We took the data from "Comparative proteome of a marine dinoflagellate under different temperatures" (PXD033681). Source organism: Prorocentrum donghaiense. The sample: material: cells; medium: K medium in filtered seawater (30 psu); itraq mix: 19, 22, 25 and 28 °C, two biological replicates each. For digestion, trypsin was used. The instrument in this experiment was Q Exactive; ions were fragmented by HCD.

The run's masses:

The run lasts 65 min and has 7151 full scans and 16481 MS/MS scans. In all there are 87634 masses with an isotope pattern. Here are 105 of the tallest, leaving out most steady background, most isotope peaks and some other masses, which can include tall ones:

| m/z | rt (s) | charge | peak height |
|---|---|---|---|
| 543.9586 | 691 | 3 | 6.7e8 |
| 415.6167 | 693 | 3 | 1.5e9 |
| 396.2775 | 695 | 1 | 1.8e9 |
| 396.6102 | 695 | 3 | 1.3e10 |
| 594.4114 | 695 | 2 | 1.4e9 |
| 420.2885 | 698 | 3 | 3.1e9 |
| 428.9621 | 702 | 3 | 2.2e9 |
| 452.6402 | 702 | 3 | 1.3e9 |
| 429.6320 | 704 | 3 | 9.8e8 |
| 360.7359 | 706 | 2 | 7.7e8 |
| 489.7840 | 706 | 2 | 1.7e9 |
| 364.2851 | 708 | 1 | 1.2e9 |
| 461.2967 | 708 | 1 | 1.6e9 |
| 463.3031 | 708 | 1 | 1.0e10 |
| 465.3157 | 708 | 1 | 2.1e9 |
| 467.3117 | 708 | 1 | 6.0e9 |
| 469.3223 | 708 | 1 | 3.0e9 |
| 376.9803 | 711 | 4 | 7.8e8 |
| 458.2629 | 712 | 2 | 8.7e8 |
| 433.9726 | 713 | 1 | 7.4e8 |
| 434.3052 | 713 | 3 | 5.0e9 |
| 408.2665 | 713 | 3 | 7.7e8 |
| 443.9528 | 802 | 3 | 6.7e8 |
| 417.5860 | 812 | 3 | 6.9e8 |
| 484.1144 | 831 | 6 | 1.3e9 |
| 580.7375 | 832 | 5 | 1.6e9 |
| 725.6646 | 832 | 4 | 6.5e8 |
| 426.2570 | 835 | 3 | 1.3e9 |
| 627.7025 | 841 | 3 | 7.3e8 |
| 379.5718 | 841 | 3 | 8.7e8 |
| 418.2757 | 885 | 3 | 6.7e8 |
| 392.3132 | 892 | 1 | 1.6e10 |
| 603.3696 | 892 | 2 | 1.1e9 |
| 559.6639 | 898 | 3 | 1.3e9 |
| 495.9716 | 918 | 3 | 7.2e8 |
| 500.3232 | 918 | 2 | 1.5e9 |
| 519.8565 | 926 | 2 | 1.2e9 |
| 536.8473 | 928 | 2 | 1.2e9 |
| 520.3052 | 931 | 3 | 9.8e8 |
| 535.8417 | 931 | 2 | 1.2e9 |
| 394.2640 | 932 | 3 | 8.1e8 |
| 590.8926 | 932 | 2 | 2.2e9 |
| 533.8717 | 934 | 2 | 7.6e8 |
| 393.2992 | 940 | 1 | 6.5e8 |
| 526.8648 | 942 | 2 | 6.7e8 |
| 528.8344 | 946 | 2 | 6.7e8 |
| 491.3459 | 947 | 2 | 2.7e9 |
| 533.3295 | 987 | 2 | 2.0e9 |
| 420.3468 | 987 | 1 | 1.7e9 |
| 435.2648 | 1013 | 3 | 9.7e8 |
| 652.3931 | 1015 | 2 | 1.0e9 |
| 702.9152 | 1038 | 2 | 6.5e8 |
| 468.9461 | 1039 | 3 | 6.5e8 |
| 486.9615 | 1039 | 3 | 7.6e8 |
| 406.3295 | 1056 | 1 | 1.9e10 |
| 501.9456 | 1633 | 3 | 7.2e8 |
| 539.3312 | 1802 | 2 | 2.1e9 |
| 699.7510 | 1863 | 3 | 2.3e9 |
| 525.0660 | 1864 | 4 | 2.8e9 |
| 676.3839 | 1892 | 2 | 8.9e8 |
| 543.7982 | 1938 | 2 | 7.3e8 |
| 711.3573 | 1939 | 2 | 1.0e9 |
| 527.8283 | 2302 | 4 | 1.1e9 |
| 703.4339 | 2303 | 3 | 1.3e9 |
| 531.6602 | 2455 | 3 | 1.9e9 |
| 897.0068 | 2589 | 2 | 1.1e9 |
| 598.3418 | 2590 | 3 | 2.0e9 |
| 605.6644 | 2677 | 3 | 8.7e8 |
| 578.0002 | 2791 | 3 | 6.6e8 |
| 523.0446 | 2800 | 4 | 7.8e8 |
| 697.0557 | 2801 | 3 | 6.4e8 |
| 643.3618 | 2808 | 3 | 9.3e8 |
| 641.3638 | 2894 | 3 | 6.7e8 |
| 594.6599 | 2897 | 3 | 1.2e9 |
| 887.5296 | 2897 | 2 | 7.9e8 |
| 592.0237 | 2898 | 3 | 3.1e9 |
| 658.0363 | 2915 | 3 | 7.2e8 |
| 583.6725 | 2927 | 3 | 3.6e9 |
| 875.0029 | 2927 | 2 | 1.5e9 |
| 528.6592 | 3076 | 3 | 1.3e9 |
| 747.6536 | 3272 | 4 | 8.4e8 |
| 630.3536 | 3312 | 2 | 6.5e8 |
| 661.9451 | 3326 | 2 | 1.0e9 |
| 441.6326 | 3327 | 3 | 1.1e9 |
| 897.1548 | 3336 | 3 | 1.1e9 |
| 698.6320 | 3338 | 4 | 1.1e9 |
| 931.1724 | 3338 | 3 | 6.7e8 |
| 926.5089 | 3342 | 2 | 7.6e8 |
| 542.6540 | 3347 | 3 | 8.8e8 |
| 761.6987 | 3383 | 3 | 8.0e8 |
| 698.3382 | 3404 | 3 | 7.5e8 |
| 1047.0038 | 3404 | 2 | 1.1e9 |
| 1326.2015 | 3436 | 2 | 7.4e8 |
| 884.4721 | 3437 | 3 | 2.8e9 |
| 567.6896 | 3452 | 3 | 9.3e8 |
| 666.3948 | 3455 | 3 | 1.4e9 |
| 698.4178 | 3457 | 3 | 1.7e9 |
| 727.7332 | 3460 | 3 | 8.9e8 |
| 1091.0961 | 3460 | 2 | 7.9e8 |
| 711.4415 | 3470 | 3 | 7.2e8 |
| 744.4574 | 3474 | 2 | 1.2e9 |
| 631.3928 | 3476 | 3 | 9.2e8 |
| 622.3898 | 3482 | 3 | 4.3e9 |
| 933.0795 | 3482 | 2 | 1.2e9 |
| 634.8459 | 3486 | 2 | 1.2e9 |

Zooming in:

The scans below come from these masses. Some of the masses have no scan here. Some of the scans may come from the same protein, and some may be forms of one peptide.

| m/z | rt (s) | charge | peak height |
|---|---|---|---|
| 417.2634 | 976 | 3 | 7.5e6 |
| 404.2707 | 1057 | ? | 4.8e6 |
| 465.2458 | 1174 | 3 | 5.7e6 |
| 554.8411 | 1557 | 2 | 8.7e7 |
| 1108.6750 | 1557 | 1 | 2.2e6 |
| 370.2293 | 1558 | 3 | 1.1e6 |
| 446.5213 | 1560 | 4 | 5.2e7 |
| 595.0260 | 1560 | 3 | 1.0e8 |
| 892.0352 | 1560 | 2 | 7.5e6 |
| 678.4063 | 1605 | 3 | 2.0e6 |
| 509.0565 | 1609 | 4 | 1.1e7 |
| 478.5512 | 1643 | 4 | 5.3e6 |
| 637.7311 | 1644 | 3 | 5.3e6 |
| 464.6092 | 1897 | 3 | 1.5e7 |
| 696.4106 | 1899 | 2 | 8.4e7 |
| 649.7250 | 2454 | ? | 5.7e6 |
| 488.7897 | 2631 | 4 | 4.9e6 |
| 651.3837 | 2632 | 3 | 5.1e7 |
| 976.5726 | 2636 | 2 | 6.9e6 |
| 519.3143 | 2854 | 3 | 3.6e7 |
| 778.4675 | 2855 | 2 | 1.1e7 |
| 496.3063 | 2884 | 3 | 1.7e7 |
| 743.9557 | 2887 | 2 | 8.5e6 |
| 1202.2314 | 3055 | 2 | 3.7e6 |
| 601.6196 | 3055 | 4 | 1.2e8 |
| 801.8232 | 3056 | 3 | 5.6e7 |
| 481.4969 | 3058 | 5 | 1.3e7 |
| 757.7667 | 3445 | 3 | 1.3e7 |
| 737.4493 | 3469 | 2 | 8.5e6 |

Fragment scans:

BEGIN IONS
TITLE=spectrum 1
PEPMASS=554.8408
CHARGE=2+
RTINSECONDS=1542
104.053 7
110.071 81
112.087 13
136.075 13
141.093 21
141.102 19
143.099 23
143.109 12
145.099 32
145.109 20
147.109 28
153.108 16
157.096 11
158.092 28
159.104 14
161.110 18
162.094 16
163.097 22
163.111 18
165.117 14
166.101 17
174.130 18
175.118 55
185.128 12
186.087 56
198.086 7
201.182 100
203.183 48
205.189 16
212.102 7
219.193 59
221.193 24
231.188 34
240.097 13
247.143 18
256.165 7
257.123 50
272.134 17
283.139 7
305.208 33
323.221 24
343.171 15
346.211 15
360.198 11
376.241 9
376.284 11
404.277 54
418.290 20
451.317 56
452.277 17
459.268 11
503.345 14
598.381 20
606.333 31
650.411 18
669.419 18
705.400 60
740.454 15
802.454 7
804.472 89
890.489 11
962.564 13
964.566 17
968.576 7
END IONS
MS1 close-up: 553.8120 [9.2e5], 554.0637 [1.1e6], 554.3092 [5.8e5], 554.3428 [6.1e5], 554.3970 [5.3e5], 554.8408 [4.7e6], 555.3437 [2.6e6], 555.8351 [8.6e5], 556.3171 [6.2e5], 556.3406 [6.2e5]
Explained peaks:
ion	m/z
immonium R-NH3	112.087
y1-NH3	158.092
y1	175.118
y2-NH3	272.134
whole tag	305.208
y3-NH3	343.171
int. VFV	346.211
y3	360.198
a1	376.284
b1	404.277
y4	459.268
b2	503.345
y5	606.333
b3	650.411
y6	705.400
Putative peptide: [iTRAQ8plex]-VVFVANR - secure
Protein: 40S ribosomal protein S7 (PCOR1329_LOCUS21439, A0ABN9RNP8, Prorocentrum cordatum)

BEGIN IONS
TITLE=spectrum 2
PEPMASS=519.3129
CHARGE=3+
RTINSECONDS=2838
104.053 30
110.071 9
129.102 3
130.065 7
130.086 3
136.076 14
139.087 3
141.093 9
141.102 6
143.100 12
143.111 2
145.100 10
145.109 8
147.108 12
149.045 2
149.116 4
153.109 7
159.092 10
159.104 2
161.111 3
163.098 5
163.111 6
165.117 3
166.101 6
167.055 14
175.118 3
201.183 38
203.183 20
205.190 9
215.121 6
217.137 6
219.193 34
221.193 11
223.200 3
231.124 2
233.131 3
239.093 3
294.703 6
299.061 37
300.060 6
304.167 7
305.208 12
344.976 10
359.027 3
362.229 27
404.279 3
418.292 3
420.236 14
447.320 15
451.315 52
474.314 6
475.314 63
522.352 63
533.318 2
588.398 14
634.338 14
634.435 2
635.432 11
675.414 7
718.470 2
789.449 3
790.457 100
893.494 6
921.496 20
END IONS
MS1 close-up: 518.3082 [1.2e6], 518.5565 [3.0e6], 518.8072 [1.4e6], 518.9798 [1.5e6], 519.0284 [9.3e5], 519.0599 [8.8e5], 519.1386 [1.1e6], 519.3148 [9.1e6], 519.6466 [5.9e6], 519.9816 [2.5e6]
Explained peaks:
ion	m/z
immonium M	104.053
whole tag	305.208
b1	362.229
a2	447.320
y1	451.315
b2	475.314
y2	522.352
b3	588.398
y3	635.432
b5	790.457
b6	921.496
Putative peptide: [iTRAQ8plex]-GLISDMIAK[iTRAQ8plex] - secure
Protein: Uncharacterized protein (PCOR1329_LOCUS13929, A0ABN9QQ15, Prorocentrum cordatum)

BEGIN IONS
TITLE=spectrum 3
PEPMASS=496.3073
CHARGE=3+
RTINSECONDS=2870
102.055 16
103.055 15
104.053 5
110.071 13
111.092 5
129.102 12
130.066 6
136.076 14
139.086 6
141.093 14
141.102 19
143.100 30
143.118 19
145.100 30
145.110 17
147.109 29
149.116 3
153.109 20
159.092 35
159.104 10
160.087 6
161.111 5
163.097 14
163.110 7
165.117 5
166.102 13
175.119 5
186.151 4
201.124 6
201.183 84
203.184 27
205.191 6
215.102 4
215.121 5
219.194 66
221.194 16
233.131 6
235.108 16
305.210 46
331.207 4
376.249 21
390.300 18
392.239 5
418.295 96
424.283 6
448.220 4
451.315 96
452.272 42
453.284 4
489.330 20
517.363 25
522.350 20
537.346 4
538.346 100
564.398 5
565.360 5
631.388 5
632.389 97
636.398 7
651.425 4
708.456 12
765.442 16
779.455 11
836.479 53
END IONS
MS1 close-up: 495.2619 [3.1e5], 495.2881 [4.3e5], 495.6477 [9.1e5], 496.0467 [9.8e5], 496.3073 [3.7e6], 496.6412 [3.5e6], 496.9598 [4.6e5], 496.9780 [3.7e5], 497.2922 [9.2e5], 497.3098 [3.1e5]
Explained peaks:
ion	m/z
whole tag	305.210
a1	390.300
b1	418.295
y1	451.315
b2	517.363
y2	538.346
b3	632.389
y3	651.425
y4	708.456
b4	779.455
b5	836.479
Putative peptide: [iTRAQ8plex]-LVDFGISK[iTRAQ8plex] - uncertain; [iTRAQ8plex]-LVDFGLSK[iTRAQ8plex] - uncertain
Protein: Protein kinase domain-containing protein (PCOR1329_LOCUS41448, A0ABN9TRF1, Prorocentrum cordatum)

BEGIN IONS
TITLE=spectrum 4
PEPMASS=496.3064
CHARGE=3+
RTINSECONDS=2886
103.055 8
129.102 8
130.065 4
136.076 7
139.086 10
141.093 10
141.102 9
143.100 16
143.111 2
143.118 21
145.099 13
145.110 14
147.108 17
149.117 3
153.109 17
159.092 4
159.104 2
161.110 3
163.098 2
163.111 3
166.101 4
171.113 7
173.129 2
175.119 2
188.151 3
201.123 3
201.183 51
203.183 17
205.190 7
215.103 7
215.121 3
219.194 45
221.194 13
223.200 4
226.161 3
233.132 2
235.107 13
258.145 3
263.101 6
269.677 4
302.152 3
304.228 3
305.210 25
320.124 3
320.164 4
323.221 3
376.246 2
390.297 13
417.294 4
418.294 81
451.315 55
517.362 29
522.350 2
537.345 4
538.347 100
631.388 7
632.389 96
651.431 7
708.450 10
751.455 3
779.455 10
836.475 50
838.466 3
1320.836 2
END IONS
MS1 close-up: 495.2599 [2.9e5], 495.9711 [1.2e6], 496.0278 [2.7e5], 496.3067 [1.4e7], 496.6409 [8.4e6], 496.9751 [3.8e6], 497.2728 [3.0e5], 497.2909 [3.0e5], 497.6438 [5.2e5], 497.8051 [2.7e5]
Explained peaks:
ion	m/z
int. GI-CO	143.118
int. GI	171.113
int. IS-CO	173.129
int. IS	201.123
int. VD	215.103
y1²⁺	226.161
int. DF-CO	235.107
int. GIS	258.145
int. DF	263.101
y2²⁺	269.677
whole tag	305.210
int. DFG	320.124
a1	390.297
b1	418.294
y1	451.315
b2	517.362
y2	538.347
b3	632.389
y3	651.431
y4	708.450
a4	751.455
b4	779.455
b5	836.475
Putative peptide: [iTRAQ8plex]-LVDFGISK[iTRAQ8plex] - uncertain; [iTRAQ8plex]-LVDFGLSK[iTRAQ8plex] - uncertain
Protein: Protein kinase domain-containing protein (PCOR1329_LOCUS41448, A0ABN9TRF1, Prorocentrum cordatum)

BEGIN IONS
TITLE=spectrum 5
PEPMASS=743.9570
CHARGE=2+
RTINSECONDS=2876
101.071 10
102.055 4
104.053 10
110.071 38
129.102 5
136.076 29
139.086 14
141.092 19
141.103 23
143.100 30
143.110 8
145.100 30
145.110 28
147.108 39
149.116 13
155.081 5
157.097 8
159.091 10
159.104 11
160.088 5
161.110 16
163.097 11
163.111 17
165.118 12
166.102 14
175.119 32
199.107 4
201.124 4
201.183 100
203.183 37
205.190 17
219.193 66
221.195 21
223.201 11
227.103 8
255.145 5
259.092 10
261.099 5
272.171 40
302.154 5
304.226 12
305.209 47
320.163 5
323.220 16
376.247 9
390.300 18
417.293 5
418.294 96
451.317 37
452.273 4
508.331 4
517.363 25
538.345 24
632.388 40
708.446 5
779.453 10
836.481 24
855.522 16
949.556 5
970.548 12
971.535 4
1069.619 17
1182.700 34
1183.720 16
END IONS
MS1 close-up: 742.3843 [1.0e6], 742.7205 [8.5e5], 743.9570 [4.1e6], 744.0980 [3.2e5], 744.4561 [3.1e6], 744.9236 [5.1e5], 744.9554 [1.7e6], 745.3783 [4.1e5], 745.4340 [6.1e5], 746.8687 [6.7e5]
Explained peaks:
ion	m/z
whole tag	305.209
a1	390.300
b1	418.294
y1	451.317
b2	517.363
y2	538.345
b3	632.388
y4	708.446
b4	779.453
b5	836.481
y5	855.522
b6	949.556
y6	970.548
y7	1069.619
Putative peptide: [iTRAQ8plex]-LVDFGISK[iTRAQ8plex] - uncertain; [iTRAQ8plex]-LVDFGLSK[iTRAQ8plex] - uncertain
Protein: Protein kinase domain-containing protein (PCOR1329_LOCUS41448, A0ABN9TRF1, Prorocentrum cordatum)

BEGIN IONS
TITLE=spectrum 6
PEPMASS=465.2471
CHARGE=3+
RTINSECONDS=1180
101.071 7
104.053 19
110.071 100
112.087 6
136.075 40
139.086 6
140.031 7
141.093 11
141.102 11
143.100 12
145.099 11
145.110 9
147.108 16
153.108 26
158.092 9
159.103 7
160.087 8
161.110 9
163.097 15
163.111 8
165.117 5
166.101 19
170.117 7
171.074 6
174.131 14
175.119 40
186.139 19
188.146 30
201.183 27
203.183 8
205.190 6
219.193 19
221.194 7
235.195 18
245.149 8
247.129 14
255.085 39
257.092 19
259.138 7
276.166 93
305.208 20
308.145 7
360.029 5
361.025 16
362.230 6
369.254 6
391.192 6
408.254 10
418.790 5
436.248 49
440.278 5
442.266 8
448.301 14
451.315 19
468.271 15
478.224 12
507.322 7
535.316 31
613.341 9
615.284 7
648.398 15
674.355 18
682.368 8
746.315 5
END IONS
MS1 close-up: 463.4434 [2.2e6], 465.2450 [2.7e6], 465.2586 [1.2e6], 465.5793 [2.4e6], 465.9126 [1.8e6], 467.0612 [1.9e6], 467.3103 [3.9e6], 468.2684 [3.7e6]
Explained peaks:
ion	m/z
immonium M	104.053
immonium H	110.071
immonium R-NH3	112.087
y1-NH3	158.092
y1	175.119
y2-NH3	259.138
y2	276.166
y5²⁺	308.145
y3	391.192
a1	408.254
b1	436.248
y4	478.224
a2	507.322
b2	535.316
y5	615.284
b3	648.398
y6	746.315
Putative peptide: [iTRAQ8plex]-MVLMHSN[Deamidated]TR - secure
Protein: Translation elongation factor EFG/EF2 domain-containing protein (PCOR1329_LOCUS30383, A0ABN9SKN4, Prorocentrum cordatum)

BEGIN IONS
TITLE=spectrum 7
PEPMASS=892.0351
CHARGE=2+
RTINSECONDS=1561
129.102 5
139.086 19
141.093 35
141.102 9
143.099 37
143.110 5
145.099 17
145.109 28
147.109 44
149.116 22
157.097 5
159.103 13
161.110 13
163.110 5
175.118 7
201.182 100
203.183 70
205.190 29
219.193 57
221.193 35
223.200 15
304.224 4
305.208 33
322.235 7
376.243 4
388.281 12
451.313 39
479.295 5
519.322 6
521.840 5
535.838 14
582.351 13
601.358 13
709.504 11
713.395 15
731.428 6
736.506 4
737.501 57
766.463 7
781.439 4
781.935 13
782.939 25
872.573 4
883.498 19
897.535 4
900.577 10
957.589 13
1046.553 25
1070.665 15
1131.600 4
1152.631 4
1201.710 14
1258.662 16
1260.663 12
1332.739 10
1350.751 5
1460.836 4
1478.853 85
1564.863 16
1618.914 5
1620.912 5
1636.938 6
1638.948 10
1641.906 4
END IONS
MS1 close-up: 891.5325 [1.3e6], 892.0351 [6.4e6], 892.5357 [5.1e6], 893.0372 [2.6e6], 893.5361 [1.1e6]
Explained peaks:
ion	m/z
whole tag	305.208
y1	451.313
b4²⁺	535.838
y2	582.351
b5²⁺	601.358
a1	709.504
y3	713.395
b1	737.501
a2	872.573
y5	883.498
b2	900.577
b3	957.589
y6	1046.553
b4	1070.665
b5	1201.710
b6	1332.739
Putative peptide: [iTRAQ8plex]-K[iTRAQ8plex]YGIMMK[iTRAQ8plex] - secure
Protein: Ubiquitin-like domain-containing protein (PCOR1329_LOCUS24594, A0ABN9RXI6, Prorocentrum cordatum)

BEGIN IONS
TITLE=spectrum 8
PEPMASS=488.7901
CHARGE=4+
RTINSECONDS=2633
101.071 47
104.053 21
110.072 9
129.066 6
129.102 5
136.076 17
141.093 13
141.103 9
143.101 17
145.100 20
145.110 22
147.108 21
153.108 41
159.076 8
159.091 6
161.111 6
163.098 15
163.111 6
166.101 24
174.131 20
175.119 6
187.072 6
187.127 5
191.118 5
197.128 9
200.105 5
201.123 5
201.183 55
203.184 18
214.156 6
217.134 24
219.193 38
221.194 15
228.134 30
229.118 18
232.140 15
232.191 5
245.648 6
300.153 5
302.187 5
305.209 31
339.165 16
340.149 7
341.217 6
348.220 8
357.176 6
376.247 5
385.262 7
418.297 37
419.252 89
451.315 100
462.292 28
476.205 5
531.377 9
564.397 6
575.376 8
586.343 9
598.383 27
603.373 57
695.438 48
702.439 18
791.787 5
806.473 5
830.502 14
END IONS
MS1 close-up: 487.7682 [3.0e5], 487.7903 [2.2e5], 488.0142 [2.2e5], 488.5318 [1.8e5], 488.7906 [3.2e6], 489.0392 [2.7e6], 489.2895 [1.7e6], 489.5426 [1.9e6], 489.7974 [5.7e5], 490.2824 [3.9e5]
Explained peaks:
ion	m/z
immonium Q	101.071
int. IDA	300.153
whole tag	305.209
int. IVQ	341.217
y3²⁺	348.220
int. QID	357.176
b1	419.252
y1	451.315
a2	462.292
a3	575.376
b3-NH3	586.343
y2	598.383
b3	603.373
y3	695.438
b4	702.439
y4-NH3	806.473
b5	830.502
Putative peptide: [iTRAQ8plex]-NAIVQIDAQPFK[iTRAQ8plex] - secure
Protein: 40S ribosomal protein S8 (PCOR1329_LOCUS50111, A0ABN9UNF4, Prorocentrum cordatum)

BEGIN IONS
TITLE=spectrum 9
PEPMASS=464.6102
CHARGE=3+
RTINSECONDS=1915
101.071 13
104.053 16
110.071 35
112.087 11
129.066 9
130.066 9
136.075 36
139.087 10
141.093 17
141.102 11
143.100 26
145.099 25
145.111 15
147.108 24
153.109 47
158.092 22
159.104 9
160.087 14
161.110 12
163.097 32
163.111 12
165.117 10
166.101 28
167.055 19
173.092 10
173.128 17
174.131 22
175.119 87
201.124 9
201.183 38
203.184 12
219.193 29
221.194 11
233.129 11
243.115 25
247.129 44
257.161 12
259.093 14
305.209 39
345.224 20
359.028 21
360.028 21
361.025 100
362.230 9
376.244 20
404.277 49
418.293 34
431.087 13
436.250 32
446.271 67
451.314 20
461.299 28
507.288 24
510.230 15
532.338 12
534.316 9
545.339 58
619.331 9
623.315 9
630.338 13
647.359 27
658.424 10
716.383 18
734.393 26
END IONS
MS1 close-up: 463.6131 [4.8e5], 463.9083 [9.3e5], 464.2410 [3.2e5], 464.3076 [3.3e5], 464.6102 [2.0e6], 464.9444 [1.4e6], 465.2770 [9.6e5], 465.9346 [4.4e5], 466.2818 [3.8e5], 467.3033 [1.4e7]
Explained peaks:
ion	m/z
immonium R-NH3	112.087
y1-NH3	158.092
y1	175.119
y2-NH3	257.161
y3	345.224
b1	404.277
y4	446.271
b2	461.299
b3	532.338
y5	545.339
b4	647.359
y6	658.424
b5-H2O	716.383
b5	734.393
Putative peptide: [iTRAQ8plex]-VGADSLVTAVR - secure
Protein: Uncharacterized protein (PCOR1329_LOCUS29257, A0ABN9SF51, Prorocentrum cordatum)

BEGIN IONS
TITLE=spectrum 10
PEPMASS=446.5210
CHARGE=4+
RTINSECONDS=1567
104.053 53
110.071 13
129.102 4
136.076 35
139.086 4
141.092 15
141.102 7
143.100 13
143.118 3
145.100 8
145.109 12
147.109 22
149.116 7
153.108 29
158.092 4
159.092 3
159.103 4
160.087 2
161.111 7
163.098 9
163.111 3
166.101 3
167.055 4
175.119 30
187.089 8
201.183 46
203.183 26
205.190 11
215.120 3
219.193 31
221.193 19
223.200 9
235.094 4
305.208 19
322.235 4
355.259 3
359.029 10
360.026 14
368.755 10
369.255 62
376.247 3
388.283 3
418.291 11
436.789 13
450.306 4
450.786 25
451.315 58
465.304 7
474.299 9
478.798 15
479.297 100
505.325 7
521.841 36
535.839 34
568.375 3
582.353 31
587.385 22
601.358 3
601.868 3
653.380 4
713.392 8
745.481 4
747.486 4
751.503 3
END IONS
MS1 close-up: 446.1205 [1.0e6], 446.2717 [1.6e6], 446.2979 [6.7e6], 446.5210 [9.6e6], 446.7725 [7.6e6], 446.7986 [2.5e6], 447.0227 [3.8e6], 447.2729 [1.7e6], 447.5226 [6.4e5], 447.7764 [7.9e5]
The same neutral mass as scan 7, in a different charge state and at about the same time. Shared peaks include scan 7's b4²⁺, b5²⁺, y1, y2 and y3.
Explained peaks:
ion	m/z
immonium M	104.053
immonium Y	136.076
whole tag	305.208
b1²⁺	369.255
b2²⁺	450.786
y1	451.315
b3²⁺	479.297
b4²⁺	535.839
y2	582.353
b5²⁺	601.358
y3	713.392
Putative peptide: [iTRAQ8plex]-K[iTRAQ8plex]YGIMMK[iTRAQ8plex] - secure
Protein: Ubiquitin-like domain-containing protein (PCOR1329_LOCUS24594, A0ABN9RXI6, Prorocentrum cordatum)

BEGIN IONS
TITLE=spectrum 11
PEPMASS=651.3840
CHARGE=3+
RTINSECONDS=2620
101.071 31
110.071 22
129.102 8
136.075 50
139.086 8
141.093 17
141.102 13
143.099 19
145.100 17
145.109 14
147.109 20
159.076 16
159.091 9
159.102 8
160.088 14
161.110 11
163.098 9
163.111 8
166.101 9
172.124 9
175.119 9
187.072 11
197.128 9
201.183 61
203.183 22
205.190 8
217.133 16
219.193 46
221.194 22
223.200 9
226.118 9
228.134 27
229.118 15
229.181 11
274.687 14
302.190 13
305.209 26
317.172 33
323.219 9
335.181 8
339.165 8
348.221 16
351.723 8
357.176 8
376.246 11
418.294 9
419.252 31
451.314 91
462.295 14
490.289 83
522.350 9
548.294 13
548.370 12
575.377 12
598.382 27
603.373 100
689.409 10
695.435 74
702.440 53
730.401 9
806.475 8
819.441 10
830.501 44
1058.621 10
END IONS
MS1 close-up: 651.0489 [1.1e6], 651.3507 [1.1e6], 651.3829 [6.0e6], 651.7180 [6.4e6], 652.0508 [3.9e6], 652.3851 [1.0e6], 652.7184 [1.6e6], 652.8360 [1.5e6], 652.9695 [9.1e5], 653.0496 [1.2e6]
Same neutral mass as scan 8, in a different charge state and at about the same time. The peaks in common include that scan's b1, b3, b4, b5, y1, y2, y3 and y3²⁺.
Explained peaks:
ion	m/z
immonium Q	101.071
int. DA-CO	159.076
int. DA	187.072
int. QP	226.118
int. VQ	228.134
int. ID	229.118
whole tag	305.209
y3²⁺	348.221
int. QID	357.176
b1	419.252
y1	451.314
a2	462.295
b2	490.289
a3	575.377
y2	598.382
b3	603.373
y3	695.435
b4	702.440
b5	830.501
Putative peptide: [iTRAQ8plex]-NAIVQIDAQPFK[iTRAQ8plex] - secure
Protein: 40S ribosomal protein S8 (PCOR1329_LOCUS50111, A0ABN9UNF4, Prorocentrum cordatum)

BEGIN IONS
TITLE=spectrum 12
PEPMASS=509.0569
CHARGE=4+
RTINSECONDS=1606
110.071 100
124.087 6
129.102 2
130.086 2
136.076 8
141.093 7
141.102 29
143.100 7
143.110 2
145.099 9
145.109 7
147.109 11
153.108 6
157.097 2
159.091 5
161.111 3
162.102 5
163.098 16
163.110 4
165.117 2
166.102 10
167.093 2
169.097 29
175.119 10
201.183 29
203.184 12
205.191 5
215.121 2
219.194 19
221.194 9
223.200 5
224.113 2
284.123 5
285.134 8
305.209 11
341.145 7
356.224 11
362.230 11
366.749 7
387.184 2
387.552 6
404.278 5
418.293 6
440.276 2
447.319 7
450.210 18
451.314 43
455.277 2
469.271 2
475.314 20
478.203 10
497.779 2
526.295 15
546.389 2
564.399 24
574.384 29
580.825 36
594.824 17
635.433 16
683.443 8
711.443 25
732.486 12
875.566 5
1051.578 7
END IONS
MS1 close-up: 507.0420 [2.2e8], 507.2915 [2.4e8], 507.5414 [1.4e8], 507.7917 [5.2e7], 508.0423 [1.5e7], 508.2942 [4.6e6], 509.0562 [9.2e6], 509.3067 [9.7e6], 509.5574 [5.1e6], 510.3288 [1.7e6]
Explained peaks:
ion	m/z
immonium H	110.071
int. PA-CO	141.102
int. PA	169.097
int. PEG	284.123
whole tag	305.209
int. PEGG	341.145
b4²⁺	356.224
b1	362.230
y4²⁺	366.749
a2	447.319
y1	451.314
b6²⁺	469.271
b2	475.314
int. PEGGH	478.203
b7²⁺	497.779
b8²⁺	526.295
a3	546.389
y2	564.399
b3	574.384
b9²⁺	594.824
y3	635.433
a4	683.443
b4	711.443
y4	732.486
b8	1051.578
Putative peptide: [iTRAQ8plex]-GLVHPEGGHIPALK[iTRAQ8plex] - secure
Protein: fructokinase (PCOR1329_LOCUS5698, A0ABN9PSZ3, Prorocentrum cordatum)

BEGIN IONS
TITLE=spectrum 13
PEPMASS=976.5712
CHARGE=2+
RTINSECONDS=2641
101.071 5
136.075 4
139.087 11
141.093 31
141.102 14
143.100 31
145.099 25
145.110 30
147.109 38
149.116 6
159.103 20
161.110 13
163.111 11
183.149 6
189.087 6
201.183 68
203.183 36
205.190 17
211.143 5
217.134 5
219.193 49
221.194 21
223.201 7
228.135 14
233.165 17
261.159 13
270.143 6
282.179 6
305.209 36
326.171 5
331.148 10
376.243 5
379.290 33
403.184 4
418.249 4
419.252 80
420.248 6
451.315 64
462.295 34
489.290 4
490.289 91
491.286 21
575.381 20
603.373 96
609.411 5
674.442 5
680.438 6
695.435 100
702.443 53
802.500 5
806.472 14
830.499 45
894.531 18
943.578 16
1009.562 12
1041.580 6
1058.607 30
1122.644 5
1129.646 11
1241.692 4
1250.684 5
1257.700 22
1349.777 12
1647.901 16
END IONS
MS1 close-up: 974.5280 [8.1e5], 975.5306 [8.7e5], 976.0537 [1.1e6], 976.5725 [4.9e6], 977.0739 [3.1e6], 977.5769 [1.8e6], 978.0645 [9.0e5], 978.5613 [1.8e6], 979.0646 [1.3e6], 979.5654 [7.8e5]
Same neutral mass as scan 11, at another charge and at about the same time. Shared peaks include scan 11's b1, b2, b3, b4, b5, y1 and y3.
Explained peaks:
ion	m/z
immonium Q	101.071
int. VQ	228.135
whole tag	305.209
b1	419.252
y1	451.315
a2	462.295
b2	490.289
a3	575.381
b3	603.373
a4	674.442
y3	695.435
b4	702.443
a5	802.500
y4-NH3	806.472
b5	830.499
y5	894.531
b6	943.578
y6	1009.562
b7-NH3	1041.580
b7	1058.607
y7	1122.644
b8	1129.646
y8	1250.684
b9	1257.700
y9	1349.777
Putative peptide: [iTRAQ8plex]-NAIVQIDAQPFK[iTRAQ8plex] - secure
Protein: 40S ribosomal protein S8 (PCOR1329_LOCUS50111, A0ABN9UNF4, Prorocentrum cordatum)

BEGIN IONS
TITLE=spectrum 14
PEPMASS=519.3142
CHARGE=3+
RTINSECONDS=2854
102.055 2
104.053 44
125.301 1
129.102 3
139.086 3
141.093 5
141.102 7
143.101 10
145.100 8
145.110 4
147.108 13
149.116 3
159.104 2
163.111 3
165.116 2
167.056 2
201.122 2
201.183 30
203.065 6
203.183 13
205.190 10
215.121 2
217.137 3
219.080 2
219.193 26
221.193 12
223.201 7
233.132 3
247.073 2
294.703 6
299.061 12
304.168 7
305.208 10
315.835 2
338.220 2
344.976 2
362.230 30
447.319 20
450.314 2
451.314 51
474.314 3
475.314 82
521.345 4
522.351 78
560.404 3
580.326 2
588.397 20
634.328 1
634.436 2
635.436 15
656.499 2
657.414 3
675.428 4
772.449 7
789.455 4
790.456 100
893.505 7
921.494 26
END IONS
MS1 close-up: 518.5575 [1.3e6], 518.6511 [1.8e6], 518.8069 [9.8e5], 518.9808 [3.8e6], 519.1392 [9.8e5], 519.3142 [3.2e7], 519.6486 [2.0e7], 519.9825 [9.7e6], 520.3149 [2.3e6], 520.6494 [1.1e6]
Same precursor as scan 2 and at about the same time. Recurring here: scan 2's b1, b2, b3, b5, b6, y1, y2 and y3.
Explained peaks:
ion	m/z
immonium M	104.053
int. IS	201.122
int. SD	203.065
int. DM-CO	219.080
int. DM	247.073
whole tag	305.208
b1	362.230
a2	447.319
y1	451.314
b2	475.314
y2	522.351
a3	560.404
b3	588.397
y3	635.436
b4-H2O	657.414
b4	675.428
b5-H2O	772.449
b5	790.456
a6	893.505
b6	921.494
Putative peptide: [iTRAQ8plex]-GLISDMIAK[iTRAQ8plex] - secure
Protein: Uncharacterized protein (PCOR1329_LOCUS13929, A0ABN9QQ15, Prorocentrum cordatum)

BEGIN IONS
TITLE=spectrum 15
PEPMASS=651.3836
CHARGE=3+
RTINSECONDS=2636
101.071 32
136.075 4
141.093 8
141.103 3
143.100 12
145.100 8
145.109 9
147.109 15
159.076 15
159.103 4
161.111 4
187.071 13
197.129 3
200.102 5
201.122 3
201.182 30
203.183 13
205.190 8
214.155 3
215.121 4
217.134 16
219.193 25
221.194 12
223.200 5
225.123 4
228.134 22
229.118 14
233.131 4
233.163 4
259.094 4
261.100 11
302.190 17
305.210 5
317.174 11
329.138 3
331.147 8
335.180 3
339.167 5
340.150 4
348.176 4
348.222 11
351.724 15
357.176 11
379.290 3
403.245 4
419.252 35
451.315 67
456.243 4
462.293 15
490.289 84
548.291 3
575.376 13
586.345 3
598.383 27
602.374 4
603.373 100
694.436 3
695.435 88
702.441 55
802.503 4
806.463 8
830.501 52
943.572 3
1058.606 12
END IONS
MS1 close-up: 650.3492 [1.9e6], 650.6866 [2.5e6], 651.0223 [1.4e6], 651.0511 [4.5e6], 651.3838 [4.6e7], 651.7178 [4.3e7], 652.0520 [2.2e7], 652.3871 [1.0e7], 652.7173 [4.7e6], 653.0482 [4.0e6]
The same neutral mass as scan 13, at another charge and at about the same time. Shared peaks include scan 13's b2, b3, b4, b5, b6, b7, y1 and y3.
Explained peaks:
ion	m/z
immonium Q	101.071
int. DA-CO	159.076
int. DA	187.071
int. AQ	200.102
int. ID-CO	201.122
int. VQ	228.134
int. ID	229.118
whole tag	305.210
y3²⁺	348.222
int. QID	357.176
b1	419.252
y1	451.315
int. VQID	456.243
a2	462.293
b2	490.289
a3	575.376
b3-NH3	586.345
y2	598.383
b3	603.373
y3	695.435
b4	702.441
a5	802.503
y4-NH3	806.463
b5	830.501
b6	943.572
b7	1058.606
Putative peptide: [iTRAQ8plex]-NAIVQIDAQPFK[iTRAQ8plex] - secure
Protein: 40S ribosomal protein S8 (PCOR1329_LOCUS50111, A0ABN9UNF4, Prorocentrum cordatum)

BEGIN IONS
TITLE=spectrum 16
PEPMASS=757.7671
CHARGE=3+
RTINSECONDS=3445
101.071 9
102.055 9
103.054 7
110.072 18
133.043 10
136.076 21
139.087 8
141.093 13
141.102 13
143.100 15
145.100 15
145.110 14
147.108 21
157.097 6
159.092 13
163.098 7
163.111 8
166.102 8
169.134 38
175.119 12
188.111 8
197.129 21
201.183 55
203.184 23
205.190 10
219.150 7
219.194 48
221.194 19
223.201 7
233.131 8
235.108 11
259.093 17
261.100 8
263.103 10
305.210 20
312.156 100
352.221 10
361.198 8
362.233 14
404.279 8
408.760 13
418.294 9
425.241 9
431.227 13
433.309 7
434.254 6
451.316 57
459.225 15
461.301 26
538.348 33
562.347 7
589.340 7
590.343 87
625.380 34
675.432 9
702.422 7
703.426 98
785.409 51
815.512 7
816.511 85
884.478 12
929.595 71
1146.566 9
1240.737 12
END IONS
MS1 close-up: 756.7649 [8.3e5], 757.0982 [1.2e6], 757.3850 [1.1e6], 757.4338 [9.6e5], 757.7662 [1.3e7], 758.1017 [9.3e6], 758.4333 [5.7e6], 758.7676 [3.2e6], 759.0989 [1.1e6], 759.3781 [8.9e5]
Explained peaks:
ion	m/z
immonium Q	101.071
immonium E	102.055
immonium H	110.072
y1	175.119
whole tag	305.210
a3	562.347
b3	590.343
a4	675.432
b4	703.426
b5	816.511
b6	929.595
Putative peptide: [iTRAQ8plex]-DIGILILEVNAHELMQR picked at isotope +3 - outside chance; [iTRAQ8plex]-ETADRTLREAQEIK[iTRAQ8plex] picked at isotope +3 - outside chance
Protein: IBB domain-containing protein (PCOR1329_LOCUS59220, A0ABN9VMX3, Prorocentrum cordatum), if the peptide is right

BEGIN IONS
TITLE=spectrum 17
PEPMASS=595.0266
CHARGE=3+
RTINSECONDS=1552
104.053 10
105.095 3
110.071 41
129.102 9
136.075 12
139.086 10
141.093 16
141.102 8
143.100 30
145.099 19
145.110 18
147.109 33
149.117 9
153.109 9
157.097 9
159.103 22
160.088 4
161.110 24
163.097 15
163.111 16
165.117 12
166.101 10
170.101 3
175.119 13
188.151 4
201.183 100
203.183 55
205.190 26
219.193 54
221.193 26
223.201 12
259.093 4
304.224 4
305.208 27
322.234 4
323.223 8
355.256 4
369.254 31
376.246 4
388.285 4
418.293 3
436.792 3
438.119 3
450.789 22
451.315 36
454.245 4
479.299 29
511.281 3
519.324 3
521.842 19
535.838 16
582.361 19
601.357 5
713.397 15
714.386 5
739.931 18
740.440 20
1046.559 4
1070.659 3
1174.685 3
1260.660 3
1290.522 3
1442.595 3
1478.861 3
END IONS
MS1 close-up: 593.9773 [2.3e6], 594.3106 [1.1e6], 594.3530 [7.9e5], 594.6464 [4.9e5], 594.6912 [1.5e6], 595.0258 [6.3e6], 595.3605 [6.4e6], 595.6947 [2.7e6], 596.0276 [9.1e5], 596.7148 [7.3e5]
The same neutral mass as scan 7, in a different charge state and at about the same time. Recurring here: scan 7's b4, b4²⁺, b5²⁺, y1, y2, y3 and y6.
Explained peaks:
ion	m/z
immonium M	104.053
immonium Y	136.075
whole tag	305.208
b1²⁺	369.254
b2²⁺	450.789
y1	451.315
b3²⁺	479.299
b4²⁺	535.838
y2	582.361
b5²⁺	601.357
y3	713.397
y6	1046.559
b4	1070.659
Putative peptide: [iTRAQ8plex]-K[iTRAQ8plex]YGIMMK[iTRAQ8plex] - secure
Protein: Ubiquitin-like domain-containing protein (PCOR1329_LOCUS24594, A0ABN9RXI6, Prorocentrum cordatum)

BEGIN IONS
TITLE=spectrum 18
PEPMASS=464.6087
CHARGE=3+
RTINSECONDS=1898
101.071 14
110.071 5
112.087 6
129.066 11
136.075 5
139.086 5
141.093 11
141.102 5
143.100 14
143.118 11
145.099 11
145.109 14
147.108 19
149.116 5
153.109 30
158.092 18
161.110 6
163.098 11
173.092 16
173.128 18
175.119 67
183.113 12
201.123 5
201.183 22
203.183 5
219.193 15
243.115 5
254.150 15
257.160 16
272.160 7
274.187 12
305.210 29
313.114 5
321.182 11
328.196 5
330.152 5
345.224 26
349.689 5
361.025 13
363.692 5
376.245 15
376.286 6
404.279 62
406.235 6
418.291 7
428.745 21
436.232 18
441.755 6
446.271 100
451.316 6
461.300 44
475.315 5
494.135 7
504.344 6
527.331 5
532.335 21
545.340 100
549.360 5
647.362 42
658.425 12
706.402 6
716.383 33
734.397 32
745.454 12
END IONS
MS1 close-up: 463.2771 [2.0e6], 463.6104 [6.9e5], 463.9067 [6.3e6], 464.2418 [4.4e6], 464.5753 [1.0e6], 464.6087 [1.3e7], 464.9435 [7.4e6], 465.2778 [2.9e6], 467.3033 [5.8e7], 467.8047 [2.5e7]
The same precursor as scan 9 and at about the same time. Shared peaks include scan 9's b3, b4, b5, y1, y3, y4, y5 and y6.
Explained peaks:
ion	m/z
int. GA-CO	101.071
immonium R-NH3	112.087
int. GA	129.066
y1-NH3	158.092
int. TA	173.092
int. SL-CO	173.128
y1	175.119
int. SL-H2O	183.113
int. SL	201.123
int. VTA-H2O	254.150
y2-NH3	257.160
int. VTA	272.160
y2	274.187
whole tag	305.210
y3-NH3	328.196
y3	345.224
a1	376.286
b1	404.279
y4	446.271
b2	461.300
a3	504.344
y5-H2O	527.331
b3	532.335
y5	545.340
b4	647.362
y6	658.425
a5	706.402
b5-H2O	716.383
b5	734.397
y7	745.454
Putative peptide: [iTRAQ8plex]-VGADSLVTAVR - secure
Protein: Uncharacterized protein (PCOR1329_LOCUS29257, A0ABN9SF51, Prorocentrum cordatum)

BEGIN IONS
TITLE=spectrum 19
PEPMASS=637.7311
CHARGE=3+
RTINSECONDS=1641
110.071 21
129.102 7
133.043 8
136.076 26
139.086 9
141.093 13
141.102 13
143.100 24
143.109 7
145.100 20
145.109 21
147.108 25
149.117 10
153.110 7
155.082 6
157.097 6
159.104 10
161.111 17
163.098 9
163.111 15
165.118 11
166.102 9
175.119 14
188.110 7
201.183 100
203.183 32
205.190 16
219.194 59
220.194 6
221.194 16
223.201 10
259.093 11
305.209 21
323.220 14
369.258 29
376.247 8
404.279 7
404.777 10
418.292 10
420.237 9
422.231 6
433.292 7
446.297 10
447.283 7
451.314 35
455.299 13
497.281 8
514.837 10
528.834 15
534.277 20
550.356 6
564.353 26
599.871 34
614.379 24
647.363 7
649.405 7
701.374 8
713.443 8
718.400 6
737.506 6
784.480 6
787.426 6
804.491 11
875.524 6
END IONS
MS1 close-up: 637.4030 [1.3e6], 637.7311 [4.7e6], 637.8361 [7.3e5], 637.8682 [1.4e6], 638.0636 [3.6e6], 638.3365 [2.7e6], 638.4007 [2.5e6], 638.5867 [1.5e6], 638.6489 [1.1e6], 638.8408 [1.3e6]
Explained peaks:
ion	m/z
immonium Y	136.076
whole tag	305.209
b1²⁺	369.258
b2²⁺	404.777
b3-H2O²⁺	446.297
y1	451.314
b3²⁺	455.299
b4²⁺	528.834
b5²⁺	564.353
b6²⁺	599.871
y2	614.379
b7²⁺	649.405
y3	713.443
b1	737.506
y4	784.480
Putative peptide: [iTRAQ8plex]-K[iTRAQ8plex]ATFAAVYK[iTRAQ8plex] - secure
Protein: 40S ribosomal protein S7 (PCOR1329_LOCUS21439, A0ABN9RNP8, Prorocentrum cordatum)

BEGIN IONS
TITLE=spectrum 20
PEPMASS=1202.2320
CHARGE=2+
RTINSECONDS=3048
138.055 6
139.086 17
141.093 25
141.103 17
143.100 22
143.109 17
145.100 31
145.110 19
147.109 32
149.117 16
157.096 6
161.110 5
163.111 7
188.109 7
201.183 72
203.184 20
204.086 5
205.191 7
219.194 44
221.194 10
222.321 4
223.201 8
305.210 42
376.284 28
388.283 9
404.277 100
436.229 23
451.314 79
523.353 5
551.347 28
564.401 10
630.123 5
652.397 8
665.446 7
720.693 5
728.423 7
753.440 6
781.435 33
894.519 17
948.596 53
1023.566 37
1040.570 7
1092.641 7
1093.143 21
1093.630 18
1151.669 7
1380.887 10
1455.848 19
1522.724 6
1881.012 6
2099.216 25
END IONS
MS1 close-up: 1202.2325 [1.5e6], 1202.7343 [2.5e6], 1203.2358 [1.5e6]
Explained peaks:
ion	m/z
whole tag	305.210
a1	376.284
b1	404.277
y1	451.314
a2	523.353
b2	551.347
y2	564.401
b3	652.397
y3	665.446
b7²⁺	728.423
a4	753.440
b4	781.435
b5	894.519
y6	948.596
b6	1023.566
y7	1380.887
b7	1455.848
Putative peptide: [iTRAQ8plex]-VFTELEK[iTRAQ8plex]PSVTIK[iTRAQ8plex] - secure
Protein: DNA/RNA-binding protein Alba-like domain-containing protein (PCOR1329_LOCUS14942, A0ABN9QU43, Prorocentrum cordatum)

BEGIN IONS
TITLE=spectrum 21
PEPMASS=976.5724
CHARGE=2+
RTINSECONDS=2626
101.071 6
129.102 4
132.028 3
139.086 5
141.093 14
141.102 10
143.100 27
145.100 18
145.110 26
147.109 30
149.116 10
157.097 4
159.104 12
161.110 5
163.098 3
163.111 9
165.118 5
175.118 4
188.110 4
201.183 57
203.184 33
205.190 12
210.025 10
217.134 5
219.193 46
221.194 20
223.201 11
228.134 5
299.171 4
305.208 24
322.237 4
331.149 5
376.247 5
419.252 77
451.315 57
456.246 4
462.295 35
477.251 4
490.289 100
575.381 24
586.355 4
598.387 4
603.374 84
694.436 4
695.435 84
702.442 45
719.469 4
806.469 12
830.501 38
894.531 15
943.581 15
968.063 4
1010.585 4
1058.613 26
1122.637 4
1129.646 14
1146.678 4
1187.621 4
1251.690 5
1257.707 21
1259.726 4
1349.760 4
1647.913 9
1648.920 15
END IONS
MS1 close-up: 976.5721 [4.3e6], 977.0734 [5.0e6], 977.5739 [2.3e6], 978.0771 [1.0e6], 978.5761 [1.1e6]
Same neutral mass as scan 11, in a different charge state and at about the same time. Shared peaks include that scan's b1, b2, b3, b4, b5, y1, y2 and y3.
Explained peaks:
ion	m/z
immonium Q	101.071
int. VQ	228.134
b1	419.252
y1	451.315
int. VQID	456.246
a2	462.295
b2	490.289
a3	575.381
b3-NH3	586.355
y2	598.387
b3	603.374
y3	695.435
b4	702.442
y4-NH3	806.469
b5	830.501
y5	894.531
b6	943.581
parent-NH3²⁺	968.063
b7	1058.613
y7	1122.637
b8	1129.646
b9	1257.707
y9	1349.760
Putative peptide: [iTRAQ8plex]-NAIVQIDAQPFK[iTRAQ8plex] - secure
Protein: 40S ribosomal protein S8 (PCOR1329_LOCUS50111, A0ABN9UNF4, Prorocentrum cordatum)

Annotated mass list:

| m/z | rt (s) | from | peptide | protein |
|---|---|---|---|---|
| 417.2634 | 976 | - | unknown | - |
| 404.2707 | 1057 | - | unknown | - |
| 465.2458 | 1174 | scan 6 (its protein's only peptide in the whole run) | [iTRAQ8plex]-MVLMHSN[Deamidated]TR | Translation elongation factor EFG/EF2 domain-containing protein (A0ABN9SKN4) (rests on one peptide) |
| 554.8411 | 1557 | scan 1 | [iTRAQ8plex]-VVFVANR | 40S ribosomal protein S7 (A0ABN9RNP8) |
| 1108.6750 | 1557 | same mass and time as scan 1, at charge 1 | [iTRAQ8plex]-VVFVANR | 40S ribosomal protein S7 (A0ABN9RNP8) |
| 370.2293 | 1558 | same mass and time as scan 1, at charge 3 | [iTRAQ8plex]-VVFVANR | 40S ribosomal protein S7 (A0ABN9RNP8) |
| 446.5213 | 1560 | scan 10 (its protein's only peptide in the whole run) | [iTRAQ8plex]-K[iTRAQ8plex]YGIMMK[iTRAQ8plex] | Ubiquitin-like domain-containing protein (A0ABN9RXI6) (rests on one peptide) |
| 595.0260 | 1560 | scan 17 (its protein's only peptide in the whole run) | [iTRAQ8plex]-K[iTRAQ8plex]YGIMMK[iTRAQ8plex] | Ubiquitin-like domain-containing protein (A0ABN9RXI6) (rests on one peptide) |
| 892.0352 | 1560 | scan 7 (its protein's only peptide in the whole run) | [iTRAQ8plex]-K[iTRAQ8plex]YGIMMK[iTRAQ8plex] | Ubiquitin-like domain-containing protein (A0ABN9RXI6) (rests on one peptide) |
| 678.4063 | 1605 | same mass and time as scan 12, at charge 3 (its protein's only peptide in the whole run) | [iTRAQ8plex]-GLVHPEGGHIPALK[iTRAQ8plex] | fructokinase (A0ABN9PSZ3) (rests on one peptide) |
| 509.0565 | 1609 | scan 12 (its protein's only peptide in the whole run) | [iTRAQ8plex]-GLVHPEGGHIPALK[iTRAQ8plex] | fructokinase (A0ABN9PSZ3) (rests on one peptide) |
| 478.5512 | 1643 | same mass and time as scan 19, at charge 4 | [iTRAQ8plex]-K[iTRAQ8plex]ATFAAVYK[iTRAQ8plex] | 40S ribosomal protein S7 (A0ABN9RNP8) |
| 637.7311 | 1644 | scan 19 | [iTRAQ8plex]-K[iTRAQ8plex]ATFAAVYK[iTRAQ8plex] | 40S ribosomal protein S7 (A0ABN9RNP8) |
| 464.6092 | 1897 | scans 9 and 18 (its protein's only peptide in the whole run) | [iTRAQ8plex]-VGADSLVTAVR | Uncharacterized protein (A0ABN9SF51) (rests on one peptide) |
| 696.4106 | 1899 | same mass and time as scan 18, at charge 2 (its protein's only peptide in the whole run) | [iTRAQ8plex]-VGADSLVTAVR | Uncharacterized protein (A0ABN9SF51) (rests on one peptide) |
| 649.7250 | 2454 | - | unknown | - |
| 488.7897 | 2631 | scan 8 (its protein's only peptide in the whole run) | [iTRAQ8plex]-NAIVQIDAQPFK[iTRAQ8plex] | 40S ribosomal protein S8 (A0ABN9UNF4) (rests on one peptide) |
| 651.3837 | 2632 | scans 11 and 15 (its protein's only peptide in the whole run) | [iTRAQ8plex]-NAIVQIDAQPFK[iTRAQ8plex] | 40S ribosomal protein S8 (A0ABN9UNF4) (rests on one peptide) |
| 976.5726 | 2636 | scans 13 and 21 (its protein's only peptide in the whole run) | [iTRAQ8plex]-NAIVQIDAQPFK[iTRAQ8plex] | 40S ribosomal protein S8 (A0ABN9UNF4) (rests on one peptide) |
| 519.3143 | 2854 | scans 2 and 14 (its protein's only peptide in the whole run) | [iTRAQ8plex]-GLISDMIAK[iTRAQ8plex] | Uncharacterized protein (A0ABN9QQ15) (rests on one peptide) |
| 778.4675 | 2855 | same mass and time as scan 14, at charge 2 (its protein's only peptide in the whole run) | [iTRAQ8plex]-GLISDMIAK[iTRAQ8plex] | Uncharacterized protein (A0ABN9QQ15) (rests on one peptide) |
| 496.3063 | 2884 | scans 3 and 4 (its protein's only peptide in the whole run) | [iTRAQ8plex]-LVDFGISK[iTRAQ8plex] (I or L uncertain) | Protein kinase domain-containing protein (A0ABN9TRF1) (rests on one peptide) |
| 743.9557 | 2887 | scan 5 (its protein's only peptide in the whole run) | [iTRAQ8plex]-LVDFGISK[iTRAQ8plex] (I or L uncertain) | Protein kinase domain-containing protein (A0ABN9TRF1) (rests on one peptide) |
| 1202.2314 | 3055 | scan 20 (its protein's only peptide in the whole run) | [iTRAQ8plex]-VFTELEK[iTRAQ8plex]PSVTIK[iTRAQ8plex] | DNA/RNA-binding protein Alba-like domain-containing protein (A0ABN9QU43) (rests on one peptide) |
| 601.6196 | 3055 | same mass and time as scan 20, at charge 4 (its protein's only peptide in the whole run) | [iTRAQ8plex]-VFTELEK[iTRAQ8plex]PSVTIK[iTRAQ8plex] | DNA/RNA-binding protein Alba-like domain-containing protein (A0ABN9QU43) (rests on one peptide) |
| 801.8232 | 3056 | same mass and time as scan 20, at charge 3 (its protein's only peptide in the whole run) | [iTRAQ8plex]-VFTELEK[iTRAQ8plex]PSVTIK[iTRAQ8plex] | DNA/RNA-binding protein Alba-like domain-containing protein (A0ABN9QU43) (rests on one peptide) |
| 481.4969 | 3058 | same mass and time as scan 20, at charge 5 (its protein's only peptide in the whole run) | [iTRAQ8plex]-VFTELEK[iTRAQ8plex]PSVTIK[iTRAQ8plex] | DNA/RNA-binding protein Alba-like domain-containing protein (A0ABN9QU43) (rests on one peptide) |
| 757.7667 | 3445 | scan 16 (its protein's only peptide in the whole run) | [iTRAQ8plex]-DIGILILEVNAHELMQR picked at isotope +3 (only a guess) | IBB domain-containing protein (A0ABN9VMX3), if the peptide is right (rests on one peptide) |
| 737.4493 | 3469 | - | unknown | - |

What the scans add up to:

- Scans 1 and 19: 2 peptides of 40S ribosomal protein S7 (PCOR1329_LOCUS21439, A0ABN9RNP8, Prorocentrum cordatum). These scans cover residues 116-122 and 193-201 of its 208 residues.